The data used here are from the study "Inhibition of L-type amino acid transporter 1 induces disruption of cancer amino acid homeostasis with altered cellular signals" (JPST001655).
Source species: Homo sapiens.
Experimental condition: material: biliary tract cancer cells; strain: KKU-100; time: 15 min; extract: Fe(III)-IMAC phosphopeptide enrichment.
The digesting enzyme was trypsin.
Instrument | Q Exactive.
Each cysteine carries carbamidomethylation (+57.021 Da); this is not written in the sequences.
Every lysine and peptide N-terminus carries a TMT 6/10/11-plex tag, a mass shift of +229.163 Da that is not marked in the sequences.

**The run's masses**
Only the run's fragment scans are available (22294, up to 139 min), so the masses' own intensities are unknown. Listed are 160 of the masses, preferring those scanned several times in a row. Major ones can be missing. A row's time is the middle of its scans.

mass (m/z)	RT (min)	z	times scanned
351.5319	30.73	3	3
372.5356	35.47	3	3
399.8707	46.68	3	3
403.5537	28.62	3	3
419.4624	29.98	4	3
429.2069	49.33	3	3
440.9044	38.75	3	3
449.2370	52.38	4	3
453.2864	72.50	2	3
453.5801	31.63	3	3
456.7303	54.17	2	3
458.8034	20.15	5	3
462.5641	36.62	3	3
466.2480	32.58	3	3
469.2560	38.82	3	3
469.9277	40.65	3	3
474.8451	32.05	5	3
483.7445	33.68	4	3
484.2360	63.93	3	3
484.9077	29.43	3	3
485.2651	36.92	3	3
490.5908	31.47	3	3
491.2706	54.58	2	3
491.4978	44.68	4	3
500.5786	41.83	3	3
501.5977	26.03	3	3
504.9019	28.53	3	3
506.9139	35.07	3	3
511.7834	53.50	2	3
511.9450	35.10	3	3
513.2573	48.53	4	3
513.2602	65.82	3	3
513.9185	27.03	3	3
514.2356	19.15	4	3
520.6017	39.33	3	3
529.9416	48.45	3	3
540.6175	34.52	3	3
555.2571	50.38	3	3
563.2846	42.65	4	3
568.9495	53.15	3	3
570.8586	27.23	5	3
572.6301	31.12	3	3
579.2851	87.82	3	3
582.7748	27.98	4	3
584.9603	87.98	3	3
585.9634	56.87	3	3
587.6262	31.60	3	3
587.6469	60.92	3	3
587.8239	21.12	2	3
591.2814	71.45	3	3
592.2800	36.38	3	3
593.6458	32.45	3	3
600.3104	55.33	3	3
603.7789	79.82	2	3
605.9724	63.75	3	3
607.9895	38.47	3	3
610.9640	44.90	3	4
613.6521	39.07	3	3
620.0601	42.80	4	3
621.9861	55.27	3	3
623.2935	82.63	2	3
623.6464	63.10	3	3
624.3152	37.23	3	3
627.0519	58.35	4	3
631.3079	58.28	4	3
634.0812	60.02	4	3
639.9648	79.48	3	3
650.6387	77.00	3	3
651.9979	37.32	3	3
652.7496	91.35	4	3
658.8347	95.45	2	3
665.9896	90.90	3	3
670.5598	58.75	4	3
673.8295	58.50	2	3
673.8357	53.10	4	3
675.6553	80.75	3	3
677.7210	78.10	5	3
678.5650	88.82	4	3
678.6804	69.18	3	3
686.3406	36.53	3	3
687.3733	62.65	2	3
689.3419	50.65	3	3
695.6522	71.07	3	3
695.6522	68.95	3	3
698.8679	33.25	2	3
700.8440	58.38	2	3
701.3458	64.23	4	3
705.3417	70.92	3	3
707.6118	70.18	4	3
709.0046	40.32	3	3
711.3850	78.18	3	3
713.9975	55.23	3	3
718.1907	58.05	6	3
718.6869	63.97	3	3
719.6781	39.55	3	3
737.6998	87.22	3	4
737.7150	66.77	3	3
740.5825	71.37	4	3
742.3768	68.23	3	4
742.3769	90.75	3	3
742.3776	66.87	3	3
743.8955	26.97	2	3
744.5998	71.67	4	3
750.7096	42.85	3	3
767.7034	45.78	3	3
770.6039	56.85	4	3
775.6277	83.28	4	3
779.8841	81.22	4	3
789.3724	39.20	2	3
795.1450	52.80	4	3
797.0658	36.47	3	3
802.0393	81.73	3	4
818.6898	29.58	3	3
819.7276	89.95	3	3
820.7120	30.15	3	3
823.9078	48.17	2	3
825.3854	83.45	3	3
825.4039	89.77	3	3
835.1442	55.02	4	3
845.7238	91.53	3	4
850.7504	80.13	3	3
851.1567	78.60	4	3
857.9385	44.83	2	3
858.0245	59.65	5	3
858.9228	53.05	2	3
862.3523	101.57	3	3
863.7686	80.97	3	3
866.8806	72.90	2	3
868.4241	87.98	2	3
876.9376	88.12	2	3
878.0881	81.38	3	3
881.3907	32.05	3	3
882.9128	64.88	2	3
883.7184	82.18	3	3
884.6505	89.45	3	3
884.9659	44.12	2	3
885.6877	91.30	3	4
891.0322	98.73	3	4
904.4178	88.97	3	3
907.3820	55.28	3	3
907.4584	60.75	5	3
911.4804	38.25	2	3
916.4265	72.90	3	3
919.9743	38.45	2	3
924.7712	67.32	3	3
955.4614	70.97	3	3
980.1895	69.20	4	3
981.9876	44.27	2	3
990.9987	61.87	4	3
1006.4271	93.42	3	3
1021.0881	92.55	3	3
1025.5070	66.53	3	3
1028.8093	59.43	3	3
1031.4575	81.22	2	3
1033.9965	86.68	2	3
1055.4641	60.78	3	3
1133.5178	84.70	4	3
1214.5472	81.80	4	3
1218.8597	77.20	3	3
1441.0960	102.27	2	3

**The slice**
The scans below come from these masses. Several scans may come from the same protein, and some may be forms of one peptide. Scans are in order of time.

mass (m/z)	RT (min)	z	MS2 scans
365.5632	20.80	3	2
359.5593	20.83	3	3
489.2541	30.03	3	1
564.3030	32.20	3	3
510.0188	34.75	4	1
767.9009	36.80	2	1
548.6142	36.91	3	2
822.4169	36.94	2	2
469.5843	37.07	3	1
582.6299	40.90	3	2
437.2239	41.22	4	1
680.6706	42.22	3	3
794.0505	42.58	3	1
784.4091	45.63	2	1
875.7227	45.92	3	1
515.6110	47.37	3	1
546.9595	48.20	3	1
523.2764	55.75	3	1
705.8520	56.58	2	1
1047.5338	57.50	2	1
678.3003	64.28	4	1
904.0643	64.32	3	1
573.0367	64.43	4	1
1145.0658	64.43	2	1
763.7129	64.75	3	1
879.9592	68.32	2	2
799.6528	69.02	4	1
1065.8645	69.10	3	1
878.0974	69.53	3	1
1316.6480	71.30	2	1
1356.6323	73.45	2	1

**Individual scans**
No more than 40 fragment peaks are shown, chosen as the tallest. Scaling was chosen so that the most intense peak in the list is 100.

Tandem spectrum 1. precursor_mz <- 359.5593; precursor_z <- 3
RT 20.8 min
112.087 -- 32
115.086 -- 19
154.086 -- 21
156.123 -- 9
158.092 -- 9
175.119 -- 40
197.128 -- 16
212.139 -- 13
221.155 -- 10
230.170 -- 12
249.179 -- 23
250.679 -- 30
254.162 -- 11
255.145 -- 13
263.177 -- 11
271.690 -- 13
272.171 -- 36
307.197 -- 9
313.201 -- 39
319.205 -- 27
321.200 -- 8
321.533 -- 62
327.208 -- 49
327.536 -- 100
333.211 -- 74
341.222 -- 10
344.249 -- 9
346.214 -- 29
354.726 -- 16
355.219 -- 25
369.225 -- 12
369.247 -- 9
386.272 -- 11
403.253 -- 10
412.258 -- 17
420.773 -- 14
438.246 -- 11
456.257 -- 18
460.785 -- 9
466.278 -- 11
Fragment ions: [(175.119, "y1"), (272.171, "y2"), (369.225, "y3"), (466.278, "y4"), (386.272, "b1"), (271.690, "b2^2+"), (354.726, "b4^2+"), (403.253, "b5^2+"), (158.092, "y1-NH3"), (254.162, "y2-H2O"), (255.145, "y2-NH3"), (263.177, "b2-NH3^2+"), (346.214, "b4-NH3^2+"), (112.087, "immonium R-NH3"), (230.170, "cleaved tag")]
Top hit: RRS[Dehydrated]PPPR [90%]
Source protein: Serine/arginine-rich splicing factor 3 (SRSF3, P84103) (or a close relative)

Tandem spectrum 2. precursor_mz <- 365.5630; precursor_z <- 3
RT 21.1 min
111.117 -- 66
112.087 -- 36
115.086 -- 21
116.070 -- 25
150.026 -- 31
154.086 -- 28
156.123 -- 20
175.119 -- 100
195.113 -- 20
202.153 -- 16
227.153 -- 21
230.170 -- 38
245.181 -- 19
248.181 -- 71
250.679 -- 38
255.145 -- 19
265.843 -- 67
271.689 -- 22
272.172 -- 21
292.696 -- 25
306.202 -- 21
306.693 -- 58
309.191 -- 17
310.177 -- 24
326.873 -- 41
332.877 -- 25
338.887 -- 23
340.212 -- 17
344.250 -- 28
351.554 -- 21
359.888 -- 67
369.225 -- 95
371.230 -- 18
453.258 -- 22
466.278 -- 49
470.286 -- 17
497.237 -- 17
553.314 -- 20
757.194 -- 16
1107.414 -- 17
Against scan 1, the neutral mass is about 18.01 Da heavier. The peaks in common include scan 1's b2^2+, y1, y2, y3 and y4.
Fragment ions: [(175.119, "y1"), (272.172, "y2"), (369.225, "y3"), (466.278, "y4"), (553.314, "y5"), (271.689, "b2^2+"), (255.145, "y2-NH3"), (306.202, "b3-H2O^2+"), (306.693, "b3-NH3^2+"), (359.888, "precursor-NH3^3+"), (112.087, "immonium R-NH3"), (230.170, "cleaved tag")]
Top hit: RRSPPPR [95%]
Source protein: Serine/arginine-rich splicing factor 3 (SRSF3, P84103) (or a close relative)

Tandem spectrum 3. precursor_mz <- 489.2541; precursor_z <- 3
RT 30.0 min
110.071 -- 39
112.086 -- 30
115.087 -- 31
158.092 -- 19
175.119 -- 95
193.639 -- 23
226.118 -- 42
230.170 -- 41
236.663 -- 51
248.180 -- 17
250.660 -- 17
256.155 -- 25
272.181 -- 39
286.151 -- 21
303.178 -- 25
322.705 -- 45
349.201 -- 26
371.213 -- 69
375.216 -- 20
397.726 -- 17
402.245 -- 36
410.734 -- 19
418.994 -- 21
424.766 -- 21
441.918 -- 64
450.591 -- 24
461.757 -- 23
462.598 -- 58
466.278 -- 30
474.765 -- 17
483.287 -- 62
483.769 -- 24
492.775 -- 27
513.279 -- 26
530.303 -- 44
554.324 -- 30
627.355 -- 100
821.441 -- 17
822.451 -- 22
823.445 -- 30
Fragment ions: [(175.119, "y1"), (303.178, "y2"), (402.245, "y3"), (530.303, "y4"), (627.355, "y5"), (193.639, "b1^2+"), (250.660, "b2^2+"), (158.092, "y1-NH3"), (286.151, "y2-NH3"), (513.279, "y4-NH3"), (483.287, "b2-NH3"), (554.324, "b3-NH3"), (371.213, "b5-H3PO4^2+"), (483.769, "b7-H3PO4^2+"), (226.118, "int(PQ)"), (112.086, "immonium R-NH3"), (230.170, "cleaved tag")]
Top hit: RNATS[Phospho]PQVQR [90%] / RNAT[Phospho]SPQVQR [10%]
Source protein: Serine/threonine-protein kinase 3 (STK3, Q13188)

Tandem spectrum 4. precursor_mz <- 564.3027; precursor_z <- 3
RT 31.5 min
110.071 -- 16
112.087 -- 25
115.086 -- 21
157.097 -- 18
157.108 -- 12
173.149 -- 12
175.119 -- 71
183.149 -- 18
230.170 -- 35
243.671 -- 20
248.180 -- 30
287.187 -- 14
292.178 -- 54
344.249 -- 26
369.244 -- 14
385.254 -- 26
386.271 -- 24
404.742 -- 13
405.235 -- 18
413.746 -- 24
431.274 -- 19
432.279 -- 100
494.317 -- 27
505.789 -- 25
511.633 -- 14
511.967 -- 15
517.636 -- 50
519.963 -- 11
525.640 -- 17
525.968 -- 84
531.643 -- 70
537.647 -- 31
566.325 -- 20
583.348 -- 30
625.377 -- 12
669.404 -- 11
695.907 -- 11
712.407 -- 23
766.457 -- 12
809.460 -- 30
Fragment ions: [(175.119, "y1"), (385.254, "y3"), (413.746, "y7^2+"), (505.789, "y9^2+"), (386.271, "b1"), (157.108, "y1-H2O"), (625.377, "y5-NH3"), (712.407, "y6-NH3"), (809.460, "y7-NH3"), (404.742, "y7-H2O^2+"), (405.235, "y7-NH3^2+"), (583.348, "b3-H3PO4"), (292.178, "b3-H3PO4^2+"), (531.643, "precursor-H3PO4^3+"), (112.087, "immonium R-NH3"), (230.170, "cleaved tag")]
Top hit: RQS[Phospho]PSPSTRPIR [90%]
Source protein: Serine/arginine repetitive matrix protein 1 (SRRM1, Q8IYB3)

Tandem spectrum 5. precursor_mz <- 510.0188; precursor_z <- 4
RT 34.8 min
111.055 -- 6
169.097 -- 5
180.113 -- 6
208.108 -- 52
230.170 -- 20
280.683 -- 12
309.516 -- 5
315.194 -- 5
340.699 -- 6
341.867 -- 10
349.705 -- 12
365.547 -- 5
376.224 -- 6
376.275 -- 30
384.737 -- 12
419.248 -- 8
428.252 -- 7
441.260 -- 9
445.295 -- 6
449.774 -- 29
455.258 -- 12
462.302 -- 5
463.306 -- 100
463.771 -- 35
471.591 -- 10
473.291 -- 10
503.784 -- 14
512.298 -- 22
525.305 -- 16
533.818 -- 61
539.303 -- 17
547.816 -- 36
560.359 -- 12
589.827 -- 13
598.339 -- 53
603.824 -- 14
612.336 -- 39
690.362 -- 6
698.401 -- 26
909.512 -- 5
Fragment ions: [(376.275, "y1"), (463.306, "y2"), (560.359, "y3"), (280.683, "y3^2+"), (384.737, "b4^2+"), (428.252, "b5^2+"), (463.771, "b6^2+"), (309.516, "b6^3+"), (512.298, "b7^2+"), (341.867, "b7^3+"), (547.816, "b8^2+"), (365.547, "b8^3+"), (612.336, "b9^2+"), (445.295, "y2-H2O"), (315.194, "y4-H3PO4^2+"), (376.224, "b4-NH3^2+"), (419.248, "b5-H2O^2+"), (909.512, "b6-NH3"), (455.258, "b6-NH3^2+"), (503.784, "b7-NH3^2+"), (539.303, "b8-NH3^2+"), (603.824, "b9-NH3^2+"), (690.362, "b11-H3PO4^2+"), (169.097, "int(AP)"), (230.170, "cleaved tag")]
Top hit: RRPESAPAESS[Phospho]PSK [90%] / RRPESAPAES[Phospho]SPSK [10%]
Source protein: Son of sevenless homolog 1 (SOS1, Q07889)

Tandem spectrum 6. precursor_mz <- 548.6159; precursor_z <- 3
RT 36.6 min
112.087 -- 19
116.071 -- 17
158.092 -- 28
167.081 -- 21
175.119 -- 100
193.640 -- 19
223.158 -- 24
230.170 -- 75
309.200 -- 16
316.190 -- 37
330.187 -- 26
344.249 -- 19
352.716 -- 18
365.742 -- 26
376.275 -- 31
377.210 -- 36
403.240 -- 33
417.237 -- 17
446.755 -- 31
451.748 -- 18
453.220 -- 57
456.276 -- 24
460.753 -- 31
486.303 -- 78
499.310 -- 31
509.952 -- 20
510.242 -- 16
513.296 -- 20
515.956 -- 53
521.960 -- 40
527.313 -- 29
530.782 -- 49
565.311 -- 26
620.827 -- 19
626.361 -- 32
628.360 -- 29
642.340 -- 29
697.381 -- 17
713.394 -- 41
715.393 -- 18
Fragment ions: [(175.119, "y1"), (486.303, "y4"), (193.640, "b1^2+"), (417.237, "b6^2+"), (460.753, "b7^2+"), (158.092, "y1-NH3"), (626.361, "y6-H3PO4"), (713.394, "y7-H3PO4"), (456.276, "b2-NH3"), (527.313, "b3-NH3"), (628.360, "b4-NH3"), (715.393, "b5-NH3"), (451.748, "b7-H2O^2+"), (530.782, "b9-H3PO4^2+"), (515.956, "precursor-H3PO4^3+"), (112.087, "immonium R-NH3"), (230.170, "cleaved tag")]
Top hit: RSATSTSAS[Phospho]PTLR [90%]
Source protein: Auxilin (DNAJC6, O75061)

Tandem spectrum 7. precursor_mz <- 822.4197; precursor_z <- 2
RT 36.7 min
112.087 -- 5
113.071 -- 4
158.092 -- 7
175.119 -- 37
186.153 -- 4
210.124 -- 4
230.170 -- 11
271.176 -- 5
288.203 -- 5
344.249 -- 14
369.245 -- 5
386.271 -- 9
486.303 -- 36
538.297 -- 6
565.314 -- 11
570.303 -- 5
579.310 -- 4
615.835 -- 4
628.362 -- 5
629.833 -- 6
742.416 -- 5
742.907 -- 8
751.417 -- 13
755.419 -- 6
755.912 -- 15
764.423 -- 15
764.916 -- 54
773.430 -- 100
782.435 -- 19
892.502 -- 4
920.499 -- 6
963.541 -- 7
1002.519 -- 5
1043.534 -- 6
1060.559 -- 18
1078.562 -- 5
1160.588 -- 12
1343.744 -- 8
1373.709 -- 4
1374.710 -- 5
Fragment ions: [(175.119, "y1"), (288.203, "y2"), (486.303, "y4"), (386.271, "b1"), (920.499, "b7"), (158.092, "y1-NH3"), (271.176, "y2-NH3"), (1002.519, "y10-H3PO4"), (1160.588, "y12-H3PO4"), (628.362, "b4-NH3"), (1060.559, "b9-H3PO4"), (579.310, "b10-H3PO4^2+"), (629.833, "b11-H3PO4^2+"), (892.502, "a7"), (773.430, "precursor-H3PO4^2+"), (112.087, "immonium R-NH3"), (230.170, "cleaved tag")]
Top hit: RSATSTSAS[Phospho]PTLR [95%]
Source protein: Auxilin (DNAJC6, O75061)

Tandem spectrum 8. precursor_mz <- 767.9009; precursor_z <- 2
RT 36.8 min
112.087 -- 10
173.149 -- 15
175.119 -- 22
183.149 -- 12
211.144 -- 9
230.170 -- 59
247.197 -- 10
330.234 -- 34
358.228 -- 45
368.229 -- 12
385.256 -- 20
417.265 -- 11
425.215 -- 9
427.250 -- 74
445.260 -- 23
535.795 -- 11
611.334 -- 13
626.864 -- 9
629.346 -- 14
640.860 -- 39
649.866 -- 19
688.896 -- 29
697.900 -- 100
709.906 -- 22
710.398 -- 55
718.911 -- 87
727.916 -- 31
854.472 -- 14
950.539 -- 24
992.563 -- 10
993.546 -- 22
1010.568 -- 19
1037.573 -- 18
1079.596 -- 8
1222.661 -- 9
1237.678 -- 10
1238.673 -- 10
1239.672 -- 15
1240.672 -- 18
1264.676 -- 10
Fragment ions: [(175.119, "y1"), (385.256, "y3"), (358.228, "b1"), (445.260, "b2"), (629.346, "b4"), (368.229, "y3-NH3"), (992.563, "y9-H3PO4"), (1079.596, "y10-H3PO4"), (427.250, "b2-H2O"), (611.334, "b4-H2O"), (330.234, "a1"), (417.265, "a2"), (718.911, "precursor-H3PO4^2+"), (112.087, "immonium R-NH3"), (230.170, "cleaved tag")]
Top hit: QSPSPS[Phospho]TRPIR [55%] / QSPSPST[Phospho]RPIR [30%] / QS[Phospho]PSPSTRPIR [10%] / QSPS[Phospho]PSTRPIR [5%]
Source protein: Serine/arginine repetitive matrix protein 1 (SRRM1, Q8IYB3)

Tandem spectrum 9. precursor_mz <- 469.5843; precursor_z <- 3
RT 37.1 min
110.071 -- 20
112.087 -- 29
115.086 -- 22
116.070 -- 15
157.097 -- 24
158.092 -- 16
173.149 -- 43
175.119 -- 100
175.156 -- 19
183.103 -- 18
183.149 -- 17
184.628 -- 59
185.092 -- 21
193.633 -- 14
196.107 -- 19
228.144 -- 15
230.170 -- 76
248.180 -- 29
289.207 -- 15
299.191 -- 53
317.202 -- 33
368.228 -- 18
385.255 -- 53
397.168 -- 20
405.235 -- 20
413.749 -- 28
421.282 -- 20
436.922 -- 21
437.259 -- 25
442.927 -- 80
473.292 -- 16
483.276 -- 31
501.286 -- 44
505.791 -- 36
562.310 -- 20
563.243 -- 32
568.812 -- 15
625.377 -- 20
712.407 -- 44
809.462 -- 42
Against scan 4, the neutral mass is about 284.16 Da lighter. The peaks in common include that scan's y1, y3, y7^2+ and y9^2+.
Fragment ions: [(175.119, "y1"), (385.255, "y3"), (413.749, "y7^2+"), (505.791, "y9^2+"), (397.168, "b1"), (158.092, "y1-NH3"), (368.228, "y3-NH3"), (625.377, "y5-NH3"), (712.407, "y6-NH3"), (809.462, "y7-NH3"), (405.235, "y7-NH3^2+"), (483.276, "b3-H3PO4"), (563.243, "b3-H2O"), (436.922, "precursor-H3PO4^3+"), (112.087, "immonium R-NH3"), (230.170, "cleaved tag"), (437.259, "precursor-H3PO4^3+ iso1")]
Top hit: S[Phospho]PSPSTRPIR [80%]
Source protein: Serine/arginine repetitive matrix protein 1 (SRRM1, Q8IYB3), if the peptide is right

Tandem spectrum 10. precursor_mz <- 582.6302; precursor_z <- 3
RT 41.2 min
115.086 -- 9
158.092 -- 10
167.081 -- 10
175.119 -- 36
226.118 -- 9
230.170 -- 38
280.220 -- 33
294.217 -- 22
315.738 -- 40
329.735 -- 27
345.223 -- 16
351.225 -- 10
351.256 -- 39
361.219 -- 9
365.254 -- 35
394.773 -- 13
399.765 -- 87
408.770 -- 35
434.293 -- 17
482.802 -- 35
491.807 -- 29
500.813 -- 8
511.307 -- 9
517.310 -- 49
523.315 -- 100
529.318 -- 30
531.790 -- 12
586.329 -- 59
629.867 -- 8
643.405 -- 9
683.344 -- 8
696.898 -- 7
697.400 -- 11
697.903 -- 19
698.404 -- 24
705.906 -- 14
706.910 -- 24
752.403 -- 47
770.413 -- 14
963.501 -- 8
Fragment ions: [(175.119, "y1"), (361.219, "y3"), (586.329, "y5"), (294.217, "b1^2+"), (329.735, "b2^2+"), (365.254, "b3^2+"), (158.092, "y1-NH3"), (752.403, "y7-H3PO4"), (399.765, "b4-H3PO4^2+"), (531.790, "b6-H3PO4^2+"), (230.170, "cleaved tag")]
Top hit: KAAS[Phospho]PS[Phospho]PQSVR [99%]
Source protein: Serine/arginine repetitive matrix protein 1 (SRRM1, Q8IYB3)

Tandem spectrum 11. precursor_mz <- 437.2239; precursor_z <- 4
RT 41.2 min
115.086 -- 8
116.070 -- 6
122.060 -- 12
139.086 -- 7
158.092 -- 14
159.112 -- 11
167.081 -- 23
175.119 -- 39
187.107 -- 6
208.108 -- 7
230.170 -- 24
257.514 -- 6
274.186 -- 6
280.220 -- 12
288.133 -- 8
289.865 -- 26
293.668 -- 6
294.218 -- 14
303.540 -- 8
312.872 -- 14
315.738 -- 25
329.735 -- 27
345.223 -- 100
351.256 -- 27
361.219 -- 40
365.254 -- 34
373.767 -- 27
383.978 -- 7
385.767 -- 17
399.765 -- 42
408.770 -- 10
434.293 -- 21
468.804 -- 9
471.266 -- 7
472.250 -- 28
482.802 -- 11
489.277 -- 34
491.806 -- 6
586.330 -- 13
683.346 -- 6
The same neutral mass as scan 10, in a different charge state and at about the same time. Recurring here: scan 10's b1^2+, b2^2+, b3^2+, y1, y3 and y5.
Fragment ions: [(175.119, "y1"), (274.186, "y2"), (361.219, "y3"), (489.277, "y4"), (586.330, "y5"), (293.668, "y5^2+"), (294.218, "b1^2+"), (329.735, "b2^2+"), (365.254, "b3^2+"), (158.092, "y1-NH3"), (471.266, "y4-H2O"), (472.250, "y4-NH3"), (399.765, "b4-H3PO4^2+"), (159.112, "int(SV-CO)"), (187.107, "int(SV)"), (230.170, "cleaved tag")]
Top hit: KAAS[Phospho]PS[Phospho]PQSVR [99%]
Source protein: Serine/arginine repetitive matrix protein 1 (SRRM1, Q8IYB3)

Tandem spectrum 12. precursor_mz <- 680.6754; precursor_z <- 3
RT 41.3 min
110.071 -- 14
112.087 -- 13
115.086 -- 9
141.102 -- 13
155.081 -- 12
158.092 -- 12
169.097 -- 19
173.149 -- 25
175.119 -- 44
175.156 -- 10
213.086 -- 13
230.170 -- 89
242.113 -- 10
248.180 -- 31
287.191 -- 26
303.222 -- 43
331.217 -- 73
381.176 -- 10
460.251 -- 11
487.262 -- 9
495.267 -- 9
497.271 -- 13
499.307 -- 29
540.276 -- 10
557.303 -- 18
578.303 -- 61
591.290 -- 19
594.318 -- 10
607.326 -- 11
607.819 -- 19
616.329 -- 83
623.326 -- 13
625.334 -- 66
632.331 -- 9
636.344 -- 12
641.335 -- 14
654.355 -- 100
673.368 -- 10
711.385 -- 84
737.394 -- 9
Fragment ions: [(175.119, "y1"), (460.251, "y4"), (557.303, "y5"), (654.355, "y6"), (331.217, "b1"), (499.307, "b3"), (711.385, "b5"), (158.092, "y1-NH3"), (540.276, "y5-NH3"), (636.344, "y6-H2O"), (737.394, "y7-H3PO4"), (616.329, "y12-H3PO4^2+"), (594.318, "b10-H2O^2+"), (303.222, "a1"), (141.102, "int(PA-CO)"), (155.081, "int(PG)"), (169.097, "int(PA)"), (213.086, "int(PD)"), (242.113, "int(PGS)"), (381.176, "int(PAPD)"), (495.267, "int(PGSPR)"), (112.087, "immonium R-NH3"), (230.170, "cleaved tag")]
Top hit: TPAPDPGSPRT[Phospho]PPPTSR [85%] / TPAPDPGS[Phospho]PRTPPPTSR [15%]
Source protein: DnaJ homolog subfamily C member 30, mitochondrial (DNAJC30, Q96LL9)

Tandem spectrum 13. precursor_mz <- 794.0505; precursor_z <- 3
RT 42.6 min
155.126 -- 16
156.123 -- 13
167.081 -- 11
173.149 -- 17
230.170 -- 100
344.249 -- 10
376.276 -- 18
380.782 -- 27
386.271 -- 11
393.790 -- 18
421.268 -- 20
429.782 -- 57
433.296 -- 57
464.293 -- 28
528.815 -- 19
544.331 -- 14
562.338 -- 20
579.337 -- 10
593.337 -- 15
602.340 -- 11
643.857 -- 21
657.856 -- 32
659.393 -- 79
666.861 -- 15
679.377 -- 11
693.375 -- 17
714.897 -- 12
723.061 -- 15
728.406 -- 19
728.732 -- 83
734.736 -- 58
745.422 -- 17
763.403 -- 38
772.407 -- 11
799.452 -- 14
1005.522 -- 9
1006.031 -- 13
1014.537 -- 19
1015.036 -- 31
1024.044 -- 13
Fragment ions: [(376.276, "y1"), (433.296, "y2"), (562.338, "y3"), (659.393, "y4"), (386.271, "b1"), (429.782, "b3^2+"), (544.331, "y3-H2O"), (799.452, "y6-H3PO4"), (421.268, "b3-NH3^2+"), (464.293, "b4-H3PO4^2+"), (528.815, "b5-H3PO4^2+"), (593.337, "b6-H3PO4^2+"), (657.856, "b7-H3PO4^2+"), (693.375, "b8-H3PO4^2+"), (230.170, "cleaved tag")]
Top hit: RKDS[Phospho]EEEAAS[Phospho]PEGK [99%]
Source protein: Fanconi anemia group E protein (FANCE, Q9HB96)

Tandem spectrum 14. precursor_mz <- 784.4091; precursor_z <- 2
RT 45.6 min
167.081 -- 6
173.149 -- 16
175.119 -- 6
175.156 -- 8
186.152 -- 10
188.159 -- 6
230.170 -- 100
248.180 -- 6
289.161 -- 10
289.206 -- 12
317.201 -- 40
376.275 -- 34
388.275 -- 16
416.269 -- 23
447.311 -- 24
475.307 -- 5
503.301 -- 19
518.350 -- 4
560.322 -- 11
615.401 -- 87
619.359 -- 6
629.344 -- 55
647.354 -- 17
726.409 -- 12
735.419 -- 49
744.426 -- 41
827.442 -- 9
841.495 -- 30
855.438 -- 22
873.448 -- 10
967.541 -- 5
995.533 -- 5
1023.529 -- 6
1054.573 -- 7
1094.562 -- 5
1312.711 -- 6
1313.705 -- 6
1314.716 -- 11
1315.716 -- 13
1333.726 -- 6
Fragment ions: [(376.275, "y1"), (447.311, "y2"), (518.350, "y3"), (615.401, "y4"), (841.495, "y6"), (317.201, "b1"), (416.269, "b2"), (503.301, "b3"), (560.322, "b4"), (967.541, "y8-H3PO4"), (1054.573, "y9-H3PO4"), (629.344, "b5-H3PO4"), (855.438, "b7-H3PO4"), (1023.529, "b9-H3PO4"), (1094.562, "b10-H3PO4"), (289.206, "a1"), (388.275, "a2"), (475.307, "a3"), (735.419, "precursor-H3PO4^2+"), (230.170, "cleaved tag")]
Top hit: SVSGS[Phospho]PEPAAK [99%]
Source protein: Serine/arginine repetitive matrix protein 1 (SRRM1, Q8IYB3)

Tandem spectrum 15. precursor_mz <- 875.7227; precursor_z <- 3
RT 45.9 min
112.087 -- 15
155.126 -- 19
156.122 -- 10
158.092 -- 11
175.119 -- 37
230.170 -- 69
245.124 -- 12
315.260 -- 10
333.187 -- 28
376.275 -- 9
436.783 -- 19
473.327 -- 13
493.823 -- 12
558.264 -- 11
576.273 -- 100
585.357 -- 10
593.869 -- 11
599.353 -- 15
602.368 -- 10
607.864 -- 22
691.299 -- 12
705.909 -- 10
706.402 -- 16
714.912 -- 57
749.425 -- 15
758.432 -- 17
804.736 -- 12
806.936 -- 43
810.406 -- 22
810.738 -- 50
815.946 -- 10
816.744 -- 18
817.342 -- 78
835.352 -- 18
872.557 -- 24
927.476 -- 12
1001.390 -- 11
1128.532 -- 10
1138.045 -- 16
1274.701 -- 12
Fragment ions: [(175.119, "y1"), (333.187, "y3"), (576.273, "y6"), (691.299, "y7"), (872.557, "b4"), (436.783, "b4^2+"), (607.864, "b7^2+"), (714.912, "b9^2+"), (158.092, "y1-NH3"), (245.124, "y2-NH3"), (558.264, "y6-H2O"), (817.342, "y9-H3PO4"), (599.353, "b7-NH3^2+"), (705.909, "b9-H2O^2+"), (706.402, "b9-NH3^2+"), (749.425, "b10-H3PO4^2+"), (806.936, "b11-H3PO4^2+"), (315.260, "a1"), (112.087, "immonium R-NH3"), (230.170, "cleaved tag")]
Top hit: LKGDRGEVDS[Phospho]N[Deamidated]GS[Phospho]DGGEASR [90%]
Source protein: Lysine-specific demethylase 3B (KDM3B, Q7LBC6)

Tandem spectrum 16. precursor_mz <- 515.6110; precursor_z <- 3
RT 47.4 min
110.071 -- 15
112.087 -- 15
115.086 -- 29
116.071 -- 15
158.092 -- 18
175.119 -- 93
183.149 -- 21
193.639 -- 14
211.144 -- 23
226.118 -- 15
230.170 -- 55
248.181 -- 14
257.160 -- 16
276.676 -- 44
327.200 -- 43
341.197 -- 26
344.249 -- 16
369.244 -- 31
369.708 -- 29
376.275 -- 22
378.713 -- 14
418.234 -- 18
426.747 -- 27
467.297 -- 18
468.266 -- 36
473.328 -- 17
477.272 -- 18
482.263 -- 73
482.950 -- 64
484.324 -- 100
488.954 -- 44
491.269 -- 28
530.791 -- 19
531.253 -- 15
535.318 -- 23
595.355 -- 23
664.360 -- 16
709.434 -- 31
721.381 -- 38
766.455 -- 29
Fragment ions: [(175.119, "y1"), (484.324, "y4"), (709.434, "y6"), (766.455, "y7"), (193.639, "b1^2+"), (531.253, "b7^2+"), (158.092, "y1-NH3"), (257.160, "y2-NH3"), (467.297, "y4-NH3"), (595.355, "y5-NH3"), (276.676, "b3-H3PO4^2+"), (341.197, "b4-H3PO4^2+"), (369.708, "b5-H3PO4^2+"), (418.234, "b6-H3PO4^2+"), (482.263, "b7-H3PO4^2+"), (530.791, "b8-H3PO4^2+"), (482.950, "precursor-H3PO4^3+"), (183.149, "int(PL-CO)"), (211.144, "int(PL)"), (226.118, "int(PQ)"), (112.087, "immonium R-NH3"), (230.170, "cleaved tag")]
Top hit: RPS[Phospho]EGPQPLVR [99%]
Source protein: Calmodulin-regulated spectrin-associated protein 1 (CAMSAP1, Q5T5Y3)

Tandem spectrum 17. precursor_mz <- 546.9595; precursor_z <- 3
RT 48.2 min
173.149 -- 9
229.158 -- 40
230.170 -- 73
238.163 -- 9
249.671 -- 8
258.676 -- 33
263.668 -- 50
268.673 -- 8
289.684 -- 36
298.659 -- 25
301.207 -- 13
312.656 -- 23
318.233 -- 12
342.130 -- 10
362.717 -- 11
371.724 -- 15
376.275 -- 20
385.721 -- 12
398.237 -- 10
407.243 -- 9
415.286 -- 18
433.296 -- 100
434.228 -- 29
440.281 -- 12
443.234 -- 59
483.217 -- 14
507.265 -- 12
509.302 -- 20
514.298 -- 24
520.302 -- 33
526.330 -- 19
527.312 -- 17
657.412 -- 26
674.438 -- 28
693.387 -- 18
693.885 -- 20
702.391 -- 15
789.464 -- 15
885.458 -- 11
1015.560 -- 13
Fragment ions: [(376.275, "y1"), (433.296, "y2"), (674.438, "y4"), (789.464, "y5"), (1015.560, "y7"), (301.207, "b1"), (229.158, "b2^2+"), (312.656, "b3^2+"), (483.217, "b6^2+"), (415.286, "y2-H2O"), (657.412, "y4-NH3"), (440.281, "b2-NH3"), (526.330, "b3-H3PO4"), (263.668, "b3-H3PO4^2+"), (434.228, "b6-H3PO4^2+"), (514.298, "precursor-H3PO4^3+"), (342.130, "int(PED)"), (230.170, "cleaved tag")]
Top hit: ARS[Phospho]PEDQLGK [99%]
Source protein: Protein TASOR (TASOR, Q9UK61)

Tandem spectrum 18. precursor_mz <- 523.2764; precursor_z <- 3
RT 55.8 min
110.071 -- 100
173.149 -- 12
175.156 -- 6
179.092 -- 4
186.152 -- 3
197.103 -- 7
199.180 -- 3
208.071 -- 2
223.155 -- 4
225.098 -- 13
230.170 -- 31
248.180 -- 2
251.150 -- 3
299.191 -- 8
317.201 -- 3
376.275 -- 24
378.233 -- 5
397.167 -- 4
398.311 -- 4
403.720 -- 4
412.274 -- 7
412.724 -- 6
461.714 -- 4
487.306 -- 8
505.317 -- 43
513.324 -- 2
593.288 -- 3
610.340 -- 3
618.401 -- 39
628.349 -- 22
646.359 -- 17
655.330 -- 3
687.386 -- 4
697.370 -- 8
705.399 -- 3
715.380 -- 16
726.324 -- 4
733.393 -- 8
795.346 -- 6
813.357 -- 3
Fragment ions: none
Top hit: no peptide assigned

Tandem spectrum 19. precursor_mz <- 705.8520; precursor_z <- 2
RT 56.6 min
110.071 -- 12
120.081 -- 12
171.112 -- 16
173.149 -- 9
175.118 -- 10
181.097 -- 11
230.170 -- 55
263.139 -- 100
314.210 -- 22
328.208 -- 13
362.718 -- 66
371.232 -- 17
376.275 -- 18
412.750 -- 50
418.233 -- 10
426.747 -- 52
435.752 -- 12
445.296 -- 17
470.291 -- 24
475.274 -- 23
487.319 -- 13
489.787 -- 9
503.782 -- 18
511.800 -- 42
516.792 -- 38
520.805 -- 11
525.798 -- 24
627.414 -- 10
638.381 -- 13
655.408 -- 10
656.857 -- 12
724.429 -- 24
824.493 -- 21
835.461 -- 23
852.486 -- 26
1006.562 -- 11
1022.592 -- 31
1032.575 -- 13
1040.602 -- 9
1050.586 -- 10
Fragment ions: [(263.139, "y2"), (487.319, "b2"), (655.408, "b4"), (470.291, "b2-NH3"), (638.381, "b4-NH3"), (724.429, "b5-H3PO4"), (362.718, "b5-H3PO4^2+"), (852.486, "b6-H3PO4"), (426.747, "b6-H3PO4^2+"), (475.274, "b7-H3PO4^2+"), (1050.586, "b8-H3PO4"), (525.798, "b8-H3PO4^2+"), (627.414, "a4"), (656.857, "precursor-H3PO4^2+"), (120.081, "immonium F"), (230.170, "cleaved tag")]
Top hit: TRPAS[Phospho]QPTPF [75%]
Source protein: Calmodulin-regulated spectrin-associated protein 1 (CAMSAP1, Q5T5Y3), if the peptide is right

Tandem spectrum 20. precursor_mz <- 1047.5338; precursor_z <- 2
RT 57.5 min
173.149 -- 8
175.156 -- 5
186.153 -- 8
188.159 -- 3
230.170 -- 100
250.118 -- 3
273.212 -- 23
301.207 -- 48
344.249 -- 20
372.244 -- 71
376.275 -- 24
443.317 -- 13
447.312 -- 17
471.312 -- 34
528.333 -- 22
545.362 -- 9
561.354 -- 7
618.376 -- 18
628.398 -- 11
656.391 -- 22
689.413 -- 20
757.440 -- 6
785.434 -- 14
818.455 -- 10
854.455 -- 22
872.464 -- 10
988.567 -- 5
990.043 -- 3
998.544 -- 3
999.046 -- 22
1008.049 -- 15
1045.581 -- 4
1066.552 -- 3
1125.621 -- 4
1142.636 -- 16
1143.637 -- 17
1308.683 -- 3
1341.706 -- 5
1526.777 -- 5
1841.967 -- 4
Fragment ions: [(376.275, "y1"), (447.312, "y2"), (561.354, "y3"), (618.376, "y4"), (689.413, "y5"), (818.455, "y6"), (988.567, "y8"), (1045.581, "y9"), (1142.636, "y10"), (301.207, "b1"), (372.244, "b2"), (471.312, "b3"), (528.333, "b4"), (656.391, "b5"), (785.434, "b6"), (854.455, "b7-H3PO4"), (273.212, "a1"), (344.249, "a2"), (443.317, "a3"), (628.398, "a5"), (757.440, "a6"), (998.544, "precursor-H3PO4^2+"), (230.170, "cleaved tag"), (1143.637, "y10 iso1")]
Top hit: AAVGQES[Phospho]PGGLEAGNAK [99%]
Source protein: Sister chromatid cohesion protein PDS5 homolog A (PDS5A, Q29RF7)

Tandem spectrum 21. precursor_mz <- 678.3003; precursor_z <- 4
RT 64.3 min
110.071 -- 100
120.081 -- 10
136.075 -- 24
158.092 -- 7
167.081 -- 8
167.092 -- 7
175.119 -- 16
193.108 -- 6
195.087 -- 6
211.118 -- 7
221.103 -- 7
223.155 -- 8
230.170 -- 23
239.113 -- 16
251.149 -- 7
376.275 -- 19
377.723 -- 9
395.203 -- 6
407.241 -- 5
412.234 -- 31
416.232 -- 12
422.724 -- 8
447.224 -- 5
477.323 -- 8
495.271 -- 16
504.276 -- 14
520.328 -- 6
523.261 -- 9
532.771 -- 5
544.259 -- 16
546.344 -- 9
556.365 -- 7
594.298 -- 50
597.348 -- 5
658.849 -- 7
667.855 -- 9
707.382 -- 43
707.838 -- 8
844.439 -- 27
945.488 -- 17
Fragment ions: [(175.119, "y1"), (395.203, "y3"), (523.261, "y4"), (594.298, "y5"), (707.382, "y6"), (844.439, "y7"), (422.724, "y7^2+"), (945.488, "y8"), (416.232, "b2"), (158.092, "y1-NH3"), (532.771, "y9-H2O^2+"), (377.723, "b5-H3PO4^2+"), (211.118, "int(TH-CO)"), (221.103, "int(TH-H2O)"), (223.155, "int(HL-CO)"), (239.113, "int(TH)"), (251.149, "int(HL)"), (110.071, "immonium H"), (120.081, "immonium F"), (136.075, "immonium Y"), (230.170, "cleaved tag")]
Top hit: GELS[Phospho]RS[Phospho]PS[Phospho]PFTHTHLAQGYR [35%] / GELS[Phospho]RS[Phospho]PSPFT[Phospho]HTHLAQGYR [25%] / GELS[Phospho]RSPS[Phospho]PFT[Phospho]HTHLAQGYR [15%] / GELSRS[Phospho]PS[Phospho]PFT[Phospho]HTHLAQGYR [10%]
Source protein: Breast cancer type 1 susceptibility protein (BRCA1, P38398)

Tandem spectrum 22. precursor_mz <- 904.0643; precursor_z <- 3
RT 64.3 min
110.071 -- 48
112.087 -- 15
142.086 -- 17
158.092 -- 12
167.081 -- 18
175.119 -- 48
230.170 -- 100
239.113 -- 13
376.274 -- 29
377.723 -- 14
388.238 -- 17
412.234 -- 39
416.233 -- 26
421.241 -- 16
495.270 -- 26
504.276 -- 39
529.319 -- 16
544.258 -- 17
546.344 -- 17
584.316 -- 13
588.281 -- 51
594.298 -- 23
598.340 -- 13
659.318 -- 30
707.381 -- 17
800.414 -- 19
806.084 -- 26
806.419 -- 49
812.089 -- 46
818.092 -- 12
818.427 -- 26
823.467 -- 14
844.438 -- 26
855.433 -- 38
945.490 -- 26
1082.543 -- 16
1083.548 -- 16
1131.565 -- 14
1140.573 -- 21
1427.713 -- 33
Fragment ions: [(175.119, "y1"), (594.298, "y5"), (707.381, "y6"), (844.438, "y7"), (945.490, "y8"), (1082.543, "y9"), (1427.713, "y12"), (416.233, "b2"), (529.319, "b3"), (158.092, "y1-NH3"), (598.340, "b4-H3PO4"), (377.723, "b5-H3PO4^2+"), (388.238, "a2"), (110.071, "immonium H"), (112.087, "immonium R-NH3"), (230.170, "cleaved tag"), (1083.548, "y9 iso1")]
Top hit: GELS[Phospho]RS[Phospho]PS[Phospho]PFTHTHLAQGYR [85%] / GELS[Phospho]RS[Phospho]PSPFT[Phospho]HTHLAQGYR [5%]
Source protein: Breast cancer type 1 susceptibility protein (BRCA1, P38398)

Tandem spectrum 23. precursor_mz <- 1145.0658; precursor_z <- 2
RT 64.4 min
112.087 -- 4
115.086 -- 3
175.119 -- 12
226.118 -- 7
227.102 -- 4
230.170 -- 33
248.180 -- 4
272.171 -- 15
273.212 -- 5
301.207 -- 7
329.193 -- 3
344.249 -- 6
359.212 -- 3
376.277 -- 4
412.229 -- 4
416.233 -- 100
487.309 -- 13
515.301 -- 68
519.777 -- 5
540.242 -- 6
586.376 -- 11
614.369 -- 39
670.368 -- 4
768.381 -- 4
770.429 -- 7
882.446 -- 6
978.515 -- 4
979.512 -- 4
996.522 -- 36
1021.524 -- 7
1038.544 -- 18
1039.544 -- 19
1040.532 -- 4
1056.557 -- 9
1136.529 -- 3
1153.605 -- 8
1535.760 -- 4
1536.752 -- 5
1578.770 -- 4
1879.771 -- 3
Fragment ions: [(175.119, "y1"), (272.171, "y2"), (1136.529, "y9"), (301.207, "b1"), (416.233, "b2"), (515.301, "b3"), (614.369, "b4"), (1153.605, "b9"), (412.229, "y4-H3PO4"), (1038.544, "y9-H3PO4"), (519.777, "y9-H3PO4^2+"), (273.212, "a1"), (487.309, "a3"), (586.376, "a4"), (226.118, "int(PQ)"), (227.102, "int(PE)"), (540.242, "int(PQQAD)"), (112.087, "immonium R-NH3"), (230.170, "cleaved tag"), (1039.544, "y9-H3PO4 iso1")]
Top hit: ADVVPQQADPEFPRAS[Phospho]PR [90%]
Source protein: Calmodulin-regulated spectrin-associated protein 1 (CAMSAP1, Q5T5Y3)

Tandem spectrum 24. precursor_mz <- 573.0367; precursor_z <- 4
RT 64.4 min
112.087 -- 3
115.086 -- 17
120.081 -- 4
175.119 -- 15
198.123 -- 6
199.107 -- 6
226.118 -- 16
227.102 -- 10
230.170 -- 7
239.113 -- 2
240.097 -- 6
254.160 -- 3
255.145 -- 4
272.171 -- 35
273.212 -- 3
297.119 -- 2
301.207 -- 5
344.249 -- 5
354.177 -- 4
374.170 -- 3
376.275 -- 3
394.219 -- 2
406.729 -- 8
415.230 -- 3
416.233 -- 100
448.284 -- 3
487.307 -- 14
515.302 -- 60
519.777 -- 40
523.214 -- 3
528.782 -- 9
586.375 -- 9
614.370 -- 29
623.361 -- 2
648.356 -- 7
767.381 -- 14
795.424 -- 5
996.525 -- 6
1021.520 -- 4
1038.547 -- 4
The same neutral mass as scan 23, in a different charge state and at about the same time. Recurring here: that scan's b1, b2, b3, b4, y1 and y2.
Fragment ions: [(175.119, "y1"), (272.171, "y2"), (301.207, "b1"), (416.233, "b2"), (515.302, "b3"), (614.370, "b4"), (254.160, "y2-H2O"), (255.145, "y2-NH3"), (406.729, "y7-H3PO4^2+"), (1038.547, "y9-H3PO4"), (519.777, "y9-H3PO4^2+"), (273.212, "a1"), (487.307, "a3"), (586.375, "a4"), (198.123, "int(PQ-CO)"), (199.107, "int(PE-CO)"), (226.118, "int(PQ)"), (227.102, "int(PE)"), (354.177, "int(PQQ)"), (374.170, "int(PEF)"), (112.087, "immonium R-NH3"), (120.081, "immonium F"), (230.170, "cleaved tag")]
Top hit: ADVVPQQADPEFPRAS[Phospho]PR [90%]
Source protein: Calmodulin-regulated spectrin-associated protein 1 (CAMSAP1, Q5T5Y3)

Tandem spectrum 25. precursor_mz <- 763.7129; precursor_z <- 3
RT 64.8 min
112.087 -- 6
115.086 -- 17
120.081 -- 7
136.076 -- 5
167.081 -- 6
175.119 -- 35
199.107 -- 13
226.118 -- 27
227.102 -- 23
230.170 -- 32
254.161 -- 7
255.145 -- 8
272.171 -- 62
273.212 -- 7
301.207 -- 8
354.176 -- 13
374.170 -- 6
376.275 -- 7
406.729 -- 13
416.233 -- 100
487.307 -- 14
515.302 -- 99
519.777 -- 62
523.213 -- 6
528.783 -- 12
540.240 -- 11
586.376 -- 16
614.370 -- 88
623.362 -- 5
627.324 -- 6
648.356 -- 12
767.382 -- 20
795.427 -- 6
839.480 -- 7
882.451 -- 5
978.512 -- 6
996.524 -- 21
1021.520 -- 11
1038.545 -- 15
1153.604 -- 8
The same neutral mass as scan 23, at another charge and at about the same time. The peaks in common include that scan's b1, b2, b3, b4, b9, y1 and y2.
Fragment ions: [(175.119, "y1"), (272.171, "y2"), (301.207, "b1"), (416.233, "b2"), (515.302, "b3"), (614.370, "b4"), (839.480, "b6"), (1153.604, "b9"), (254.161, "y2-H2O"), (255.145, "y2-NH3"), (406.729, "y7-H3PO4^2+"), (1038.545, "y9-H3PO4"), (519.777, "y9-H3PO4^2+"), (273.212, "a1"), (487.307, "a3"), (586.376, "a4"), (199.107, "int(PE-CO)"), (226.118, "int(PQ)"), (227.102, "int(PE)"), (354.176, "int(PQQ)"), (374.170, "int(PEF)"), (540.240, "int(PQQAD)"), (627.324, "int(PEFPR)"), (112.087, "immonium R-NH3"), (120.081, "immonium F"), (230.170, "cleaved tag")]
Top hit: ADVVPQQADPEFPRAS[Phospho]PR [99%]
Source protein: Calmodulin-regulated spectrin-associated protein 1 (CAMSAP1, Q5T5Y3)

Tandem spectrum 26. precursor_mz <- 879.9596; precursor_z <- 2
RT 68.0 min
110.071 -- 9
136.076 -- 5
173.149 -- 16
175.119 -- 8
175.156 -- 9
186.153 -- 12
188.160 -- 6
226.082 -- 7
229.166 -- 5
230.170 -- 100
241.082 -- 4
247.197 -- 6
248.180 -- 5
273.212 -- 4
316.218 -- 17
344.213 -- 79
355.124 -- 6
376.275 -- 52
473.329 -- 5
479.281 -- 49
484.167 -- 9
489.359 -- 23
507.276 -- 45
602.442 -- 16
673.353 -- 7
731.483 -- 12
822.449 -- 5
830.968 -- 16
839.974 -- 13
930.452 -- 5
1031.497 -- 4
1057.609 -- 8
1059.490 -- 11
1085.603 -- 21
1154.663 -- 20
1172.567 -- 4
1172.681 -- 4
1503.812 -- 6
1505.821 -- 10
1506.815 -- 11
Fragment ions: [(376.275, "y1"), (489.359, "y2"), (602.442, "y3"), (731.483, "y4"), (344.213, "b1"), (507.276, "b2"), (1057.609, "y7-H3PO4"), (1154.663, "y8-H3PO4"), (673.353, "b4-H3PO4"), (930.452, "b6-H3PO4"), (1059.490, "b7-H3PO4"), (1172.567, "b8-H3PO4"), (316.218, "a1"), (479.281, "a2"), (830.968, "precursor-H3PO4^2+"), (136.076, "immonium Y"), (230.170, "cleaved tag")]
Top hit: NYPS[Phospho]QEELIK [99%]
Source protein: Breast cancer type 1 susceptibility protein (BRCA1, P38398)

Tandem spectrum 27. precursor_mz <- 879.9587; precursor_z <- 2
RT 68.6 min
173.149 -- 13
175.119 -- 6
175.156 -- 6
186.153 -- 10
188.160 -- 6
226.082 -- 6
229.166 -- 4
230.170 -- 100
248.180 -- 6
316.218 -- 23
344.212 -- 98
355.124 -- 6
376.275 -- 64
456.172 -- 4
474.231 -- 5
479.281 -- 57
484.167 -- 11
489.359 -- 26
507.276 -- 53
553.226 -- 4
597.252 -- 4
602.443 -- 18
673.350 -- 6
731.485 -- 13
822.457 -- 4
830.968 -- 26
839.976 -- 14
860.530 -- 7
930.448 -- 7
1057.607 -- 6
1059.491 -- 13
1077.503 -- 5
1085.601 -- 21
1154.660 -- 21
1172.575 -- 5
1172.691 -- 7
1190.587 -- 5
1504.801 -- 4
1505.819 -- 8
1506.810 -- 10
The same precursor as scan 26. Shared peaks include scan 26's b1, b2, y1, y2, y3 and y4.
Fragment ions: [(376.275, "y1"), (489.359, "y2"), (602.443, "y3"), (731.485, "y4"), (860.530, "y5"), (344.212, "b1"), (507.276, "b2"), (1057.607, "y7-H3PO4"), (1154.660, "y8-H3PO4"), (673.350, "b4-H3PO4"), (930.448, "b6-H3PO4"), (1059.491, "b7-H3PO4"), (1172.575, "b8-H3PO4"), (316.218, "a1"), (479.281, "a2"), (830.968, "precursor-H3PO4^2+"), (230.170, "cleaved tag")]
Top hit: NYPS[Phospho]QEELIK [99%]
Source protein: Breast cancer type 1 susceptibility protein (BRCA1, P38398)

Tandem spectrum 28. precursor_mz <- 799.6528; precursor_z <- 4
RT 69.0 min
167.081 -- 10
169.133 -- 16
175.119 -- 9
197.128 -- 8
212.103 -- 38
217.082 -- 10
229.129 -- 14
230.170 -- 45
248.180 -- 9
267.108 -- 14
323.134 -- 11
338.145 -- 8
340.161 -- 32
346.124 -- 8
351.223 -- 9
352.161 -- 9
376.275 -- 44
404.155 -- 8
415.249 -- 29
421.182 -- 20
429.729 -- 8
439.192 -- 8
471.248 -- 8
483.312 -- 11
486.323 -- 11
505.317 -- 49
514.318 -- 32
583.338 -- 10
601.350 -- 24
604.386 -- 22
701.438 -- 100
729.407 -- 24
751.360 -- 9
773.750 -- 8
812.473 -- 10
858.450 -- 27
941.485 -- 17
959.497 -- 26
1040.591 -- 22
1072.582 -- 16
Fragment ions: [(376.275, "y1"), (505.317, "y2"), (604.386, "y3"), (701.438, "y4"), (351.223, "y4^2+"), (1040.591, "y7"), (415.249, "b2"), (514.318, "b3"), (601.350, "b4"), (729.407, "b5"), (858.450, "b6"), (959.497, "b7"), (1072.582, "b8"), (812.473, "y5-NH3"), (583.338, "b4-H2O"), (941.485, "b7-H2O"), (486.323, "a3"), (169.133, "int(PV-CO)"), (197.128, "int(PV)"), (212.103, "int(PN)"), (217.082, "int(SE)"), (340.161, "int(PNQ)"), (346.124, "int(SEE)"), (230.170, "cleaved tag")]
Top hit: GQVSQETLSEEAS[Phospho]SQATLPNQPVEK [25%] / GQVSQETLS[Phospho]EEASSQATLPNQPVEK [25%] / GQVSQETLSEEASS[Phospho]QATLPNQPVEK [25%] / GQVSQETLSEEASSQAT[Phospho]LPNQPVEK [20%]
Source protein: Fanconi anemia group I protein (FANCI, Q9NVI1)

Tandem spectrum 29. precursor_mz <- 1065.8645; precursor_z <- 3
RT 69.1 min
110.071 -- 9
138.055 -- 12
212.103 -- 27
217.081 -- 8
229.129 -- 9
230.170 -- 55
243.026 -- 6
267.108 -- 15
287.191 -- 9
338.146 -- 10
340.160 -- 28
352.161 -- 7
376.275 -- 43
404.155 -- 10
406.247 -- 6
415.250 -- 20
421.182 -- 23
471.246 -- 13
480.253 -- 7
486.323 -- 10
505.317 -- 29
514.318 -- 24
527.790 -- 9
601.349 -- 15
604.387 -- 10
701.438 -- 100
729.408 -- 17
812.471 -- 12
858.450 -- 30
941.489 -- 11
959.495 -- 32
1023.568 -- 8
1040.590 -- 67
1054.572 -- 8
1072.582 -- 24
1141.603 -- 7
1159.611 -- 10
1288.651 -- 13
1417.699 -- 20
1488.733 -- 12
Fragment ions: [(376.275, "y1"), (505.317, "y2"), (604.387, "y3"), (701.438, "y4"), (1040.590, "y7"), (287.191, "b1"), (415.250, "b2"), (514.318, "b3"), (601.349, "b4"), (729.408, "b5"), (858.450, "b6"), (959.495, "b7"), (1072.582, "b8"), (1159.611, "b9"), (1288.651, "b10"), (1417.699, "b11"), (1488.733, "b12"), (812.471, "y5-NH3"), (406.247, "y5-H2O^2+"), (1023.568, "y7-NH3"), (941.489, "b7-H2O"), (1054.572, "b8-H2O"), (1141.603, "b9-H2O"), (486.323, "a3"), (212.103, "int(PN)"), (217.081, "int(SE)"), (340.160, "int(PNQ)"), (230.170, "cleaved tag")]
Top hit: GQVSQETLSEEASS[Phospho]QATLPNQPVEK [40%] / GQVSQETLSEEASSQAT[Phospho]LPNQPVEK [30%] / GQVSQETLSEEAS[Phospho]SQATLPNQPVEK [25%]
Source protein: Fanconi anemia group I protein (FANCI, Q9NVI1)

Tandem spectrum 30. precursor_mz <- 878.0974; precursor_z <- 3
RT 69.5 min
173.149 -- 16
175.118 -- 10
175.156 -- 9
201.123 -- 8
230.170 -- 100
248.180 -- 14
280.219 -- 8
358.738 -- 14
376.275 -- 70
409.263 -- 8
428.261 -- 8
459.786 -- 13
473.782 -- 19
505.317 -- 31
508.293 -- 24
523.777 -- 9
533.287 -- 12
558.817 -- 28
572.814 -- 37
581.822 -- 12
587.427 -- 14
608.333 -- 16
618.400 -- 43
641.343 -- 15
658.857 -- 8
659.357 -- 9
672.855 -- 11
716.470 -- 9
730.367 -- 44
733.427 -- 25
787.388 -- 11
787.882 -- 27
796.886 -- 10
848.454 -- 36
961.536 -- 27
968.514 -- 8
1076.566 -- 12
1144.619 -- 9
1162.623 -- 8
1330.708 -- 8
Fragment ions: [(376.275, "y1"), (505.317, "y2"), (618.400, "y3"), (733.427, "y4"), (848.454, "y5"), (961.536, "y6"), (587.427, "b1"), (716.470, "b2"), (358.738, "b2^2+"), (409.263, "b3^2+"), (473.782, "b4^2+"), (508.293, "b5-H3PO4^2+"), (1144.619, "b6-H3PO4"), (572.814, "b6-H3PO4^2+"), (608.333, "b7-H3PO4^2+"), (672.855, "b8-H3PO4^2+"), (730.367, "b9-H3PO4^2+"), (787.388, "b10-H3PO4^2+"), (230.170, "cleaved tag")]
Top hit: KETES[Phospho]EAEDNLDDLEK [99%]
Source protein: Serine/arginine repetitive matrix protein 1 (SRRM1, Q8IYB3)

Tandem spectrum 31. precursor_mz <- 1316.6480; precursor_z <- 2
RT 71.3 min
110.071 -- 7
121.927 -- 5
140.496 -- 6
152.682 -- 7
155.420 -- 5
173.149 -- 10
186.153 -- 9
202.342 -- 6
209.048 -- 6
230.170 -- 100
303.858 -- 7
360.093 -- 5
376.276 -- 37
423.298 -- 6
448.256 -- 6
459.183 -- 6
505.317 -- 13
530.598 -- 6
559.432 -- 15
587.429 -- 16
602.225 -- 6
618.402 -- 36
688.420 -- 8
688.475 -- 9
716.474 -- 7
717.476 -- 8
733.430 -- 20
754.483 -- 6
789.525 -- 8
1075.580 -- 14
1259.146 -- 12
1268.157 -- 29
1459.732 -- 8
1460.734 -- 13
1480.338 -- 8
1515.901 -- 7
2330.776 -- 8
The same neutral mass as scan 30, at another charge, but 2 min later. Shared peaks include scan 30's b1, b2, y1, y2, y3 and y4.
Fragment ions: [(376.276, "y1"), (505.317, "y2"), (618.402, "y3"), (733.430, "y4"), (1075.580, "y7"), (587.429, "b1"), (716.474, "b2"), (1459.732, "b9-H3PO4"), (559.432, "a1"), (688.475, "a2"), (789.525, "a3"), (230.170, "cleaved tag"), (1460.734, "b9-H3PO4 iso1")]
Top hit: KETES[Phospho]EAEDNLDDLEK [55%] / KET[Phospho]ESEAEDNLDDLEK [35%]
Source protein: Serine/arginine repetitive matrix protein 1 (SRRM1, Q8IYB3)

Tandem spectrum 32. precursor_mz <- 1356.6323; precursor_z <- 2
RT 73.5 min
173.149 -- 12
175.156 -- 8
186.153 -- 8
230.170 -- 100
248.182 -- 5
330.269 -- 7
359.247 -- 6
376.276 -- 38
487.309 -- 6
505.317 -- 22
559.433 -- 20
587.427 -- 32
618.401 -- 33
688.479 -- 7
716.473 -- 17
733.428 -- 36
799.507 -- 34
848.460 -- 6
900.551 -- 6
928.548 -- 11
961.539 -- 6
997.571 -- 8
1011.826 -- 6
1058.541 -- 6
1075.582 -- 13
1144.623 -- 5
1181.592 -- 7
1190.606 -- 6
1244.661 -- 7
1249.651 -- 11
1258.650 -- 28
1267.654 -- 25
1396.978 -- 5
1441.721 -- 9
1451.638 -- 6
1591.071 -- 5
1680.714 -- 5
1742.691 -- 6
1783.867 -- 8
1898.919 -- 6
Against scan 30, the neutral mass is about 79.98 Da heavier. Shared peaks include scan 30's b1, b2, y1, y2, y3, y4, y5 and y6.
Fragment ions: [(376.276, "y1"), (505.317, "y2"), (618.401, "y3"), (733.428, "y4"), (848.460, "y5"), (961.539, "y6"), (1075.582, "y7"), (1190.606, "y8"), (587.427, "b1"), (716.473, "b2"), (359.247, "y1-NH3"), (487.309, "y2-H2O"), (799.507, "b3-H3PO4"), (928.548, "b4-H3PO4"), (559.433, "a1"), (688.479, "a2"), (230.170, "cleaved tag")]
Top hit: KET[Phospho]ES[Phospho]EAEDNLDDLEK [99%]
Source protein: Serine/arginine repetitive matrix protein 1 (SRRM1, Q8IYB3)

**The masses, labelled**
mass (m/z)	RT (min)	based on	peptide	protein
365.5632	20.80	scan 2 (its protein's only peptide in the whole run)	RRSPPPR	SRSF3 (or a close relative) (rests on one peptide)
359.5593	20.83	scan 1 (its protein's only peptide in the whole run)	RRS[Dehydrated]PPPR	SRSF3 (or a close relative) (rests on one peptide)
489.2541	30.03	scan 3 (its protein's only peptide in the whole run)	RNATS[Phospho]PQVQR (site uncertain)	STK3 (rests on one peptide)
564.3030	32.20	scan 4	RQS[Phospho]PSPSTRPIR	SRRM1
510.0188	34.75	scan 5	RRPESAPAESS[Phospho]PSK (site uncertain)	SOS1
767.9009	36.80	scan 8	QSPSPS[Phospho]TRPIR (site uncertain)	SRRM1
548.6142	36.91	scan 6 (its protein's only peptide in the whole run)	RSATSTSAS[Phospho]PTLR	DNAJC6 (rests on one peptide)
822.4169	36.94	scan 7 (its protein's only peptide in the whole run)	RSATSTSAS[Phospho]PTLR	DNAJC6 (rests on one peptide)
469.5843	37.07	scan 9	S[Phospho]PSPSTRPIR (uncertain)	SRRM1, if the peptide is right
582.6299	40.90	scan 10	KAAS[Phospho]PS[Phospho]PQSVR	SRRM1
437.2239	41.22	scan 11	KAAS[Phospho]PS[Phospho]PQSVR	SRRM1
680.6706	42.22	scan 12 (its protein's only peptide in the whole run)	TPAPDPGSPRT[Phospho]PPPTSR (site uncertain)	DNAJC30 (rests on one peptide)
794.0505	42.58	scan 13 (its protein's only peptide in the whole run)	RKDS[Phospho]EEEAAS[Phospho]PEGK	FANCE (rests on one peptide)
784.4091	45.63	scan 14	SVSGS[Phospho]PEPAAK	SRRM1
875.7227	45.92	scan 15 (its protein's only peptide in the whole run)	LKGDRGEVDS[Phospho]N[Deamidated]GS[Phospho]DGGEASR	KDM3B (rests on one peptide)
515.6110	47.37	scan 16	RPS[Phospho]EGPQPLVR	CAMSAP1
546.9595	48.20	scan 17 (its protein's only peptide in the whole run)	ARS[Phospho]PEDQLGK	TASOR (rests on one peptide)
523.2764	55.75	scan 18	no label	-
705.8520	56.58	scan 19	TRPAS[Phospho]QPTPF (uncertain)	CAMSAP1, if the peptide is right
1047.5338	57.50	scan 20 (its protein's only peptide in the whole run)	AAVGQES[Phospho]PGGLEAGNAK	PDS5A (rests on one peptide)
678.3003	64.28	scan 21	GELS[Phospho]RS[Phospho]PS[Phospho]PFTHTHLAQGYR (site uncertain)	BRCA1
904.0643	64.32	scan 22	GELS[Phospho]RS[Phospho]PS[Phospho]PFTHTHLAQGYR (site uncertain)	BRCA1
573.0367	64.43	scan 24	ADVVPQQADPEFPRAS[Phospho]PR	CAMSAP1
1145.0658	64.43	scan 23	ADVVPQQADPEFPRAS[Phospho]PR	CAMSAP1
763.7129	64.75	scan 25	ADVVPQQADPEFPRAS[Phospho]PR	CAMSAP1
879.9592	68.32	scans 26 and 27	NYPS[Phospho]QEELIK	BRCA1
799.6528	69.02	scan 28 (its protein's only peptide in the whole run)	GQVSQETLSEEAS[Phospho]SQATLPNQPVEK (site uncertain)	FANCI (rests on one peptide)
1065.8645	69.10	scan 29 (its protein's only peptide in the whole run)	GQVSQETLSEEASS[Phospho]QATLPNQPVEK (site uncertain)	FANCI (rests on one peptide)
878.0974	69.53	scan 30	KETES[Phospho]EAEDNLDDLEK	SRRM1
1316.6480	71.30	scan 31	KETES[Phospho]EAEDNLDDLEK (site uncertain)	SRRM1
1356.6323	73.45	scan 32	KET[Phospho]ES[Phospho]EAEDNLDDLEK	SRRM1

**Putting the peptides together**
- Scans 4, 8, 10, 11, 14, 30, 31 and 32: 5 peptides of Serine/arginine repetitive matrix protein 1 (SRRM1, Q8IYB3). These scans cover residues 711-722, 735-745, 752-762 and 870-885 of its 904 residues. Scan 9 may belong here too.
- Scans 16, 23, 24 and 25: 2 peptides of Calmodulin-regulated spectrin-associated protein 1 (CAMSAP1, Q5T5Y3). These scans cover residues 548-565 and 627-637 of its 1602 residues. Scan 19 may belong here too.
- Scans 21, 22, 26 and 27: 2 peptides of Breast cancer type 1 susceptibility protein (BRCA1, P38398). These scans cover residues 1184-1203 and 1521-1530 of its 1863 residues.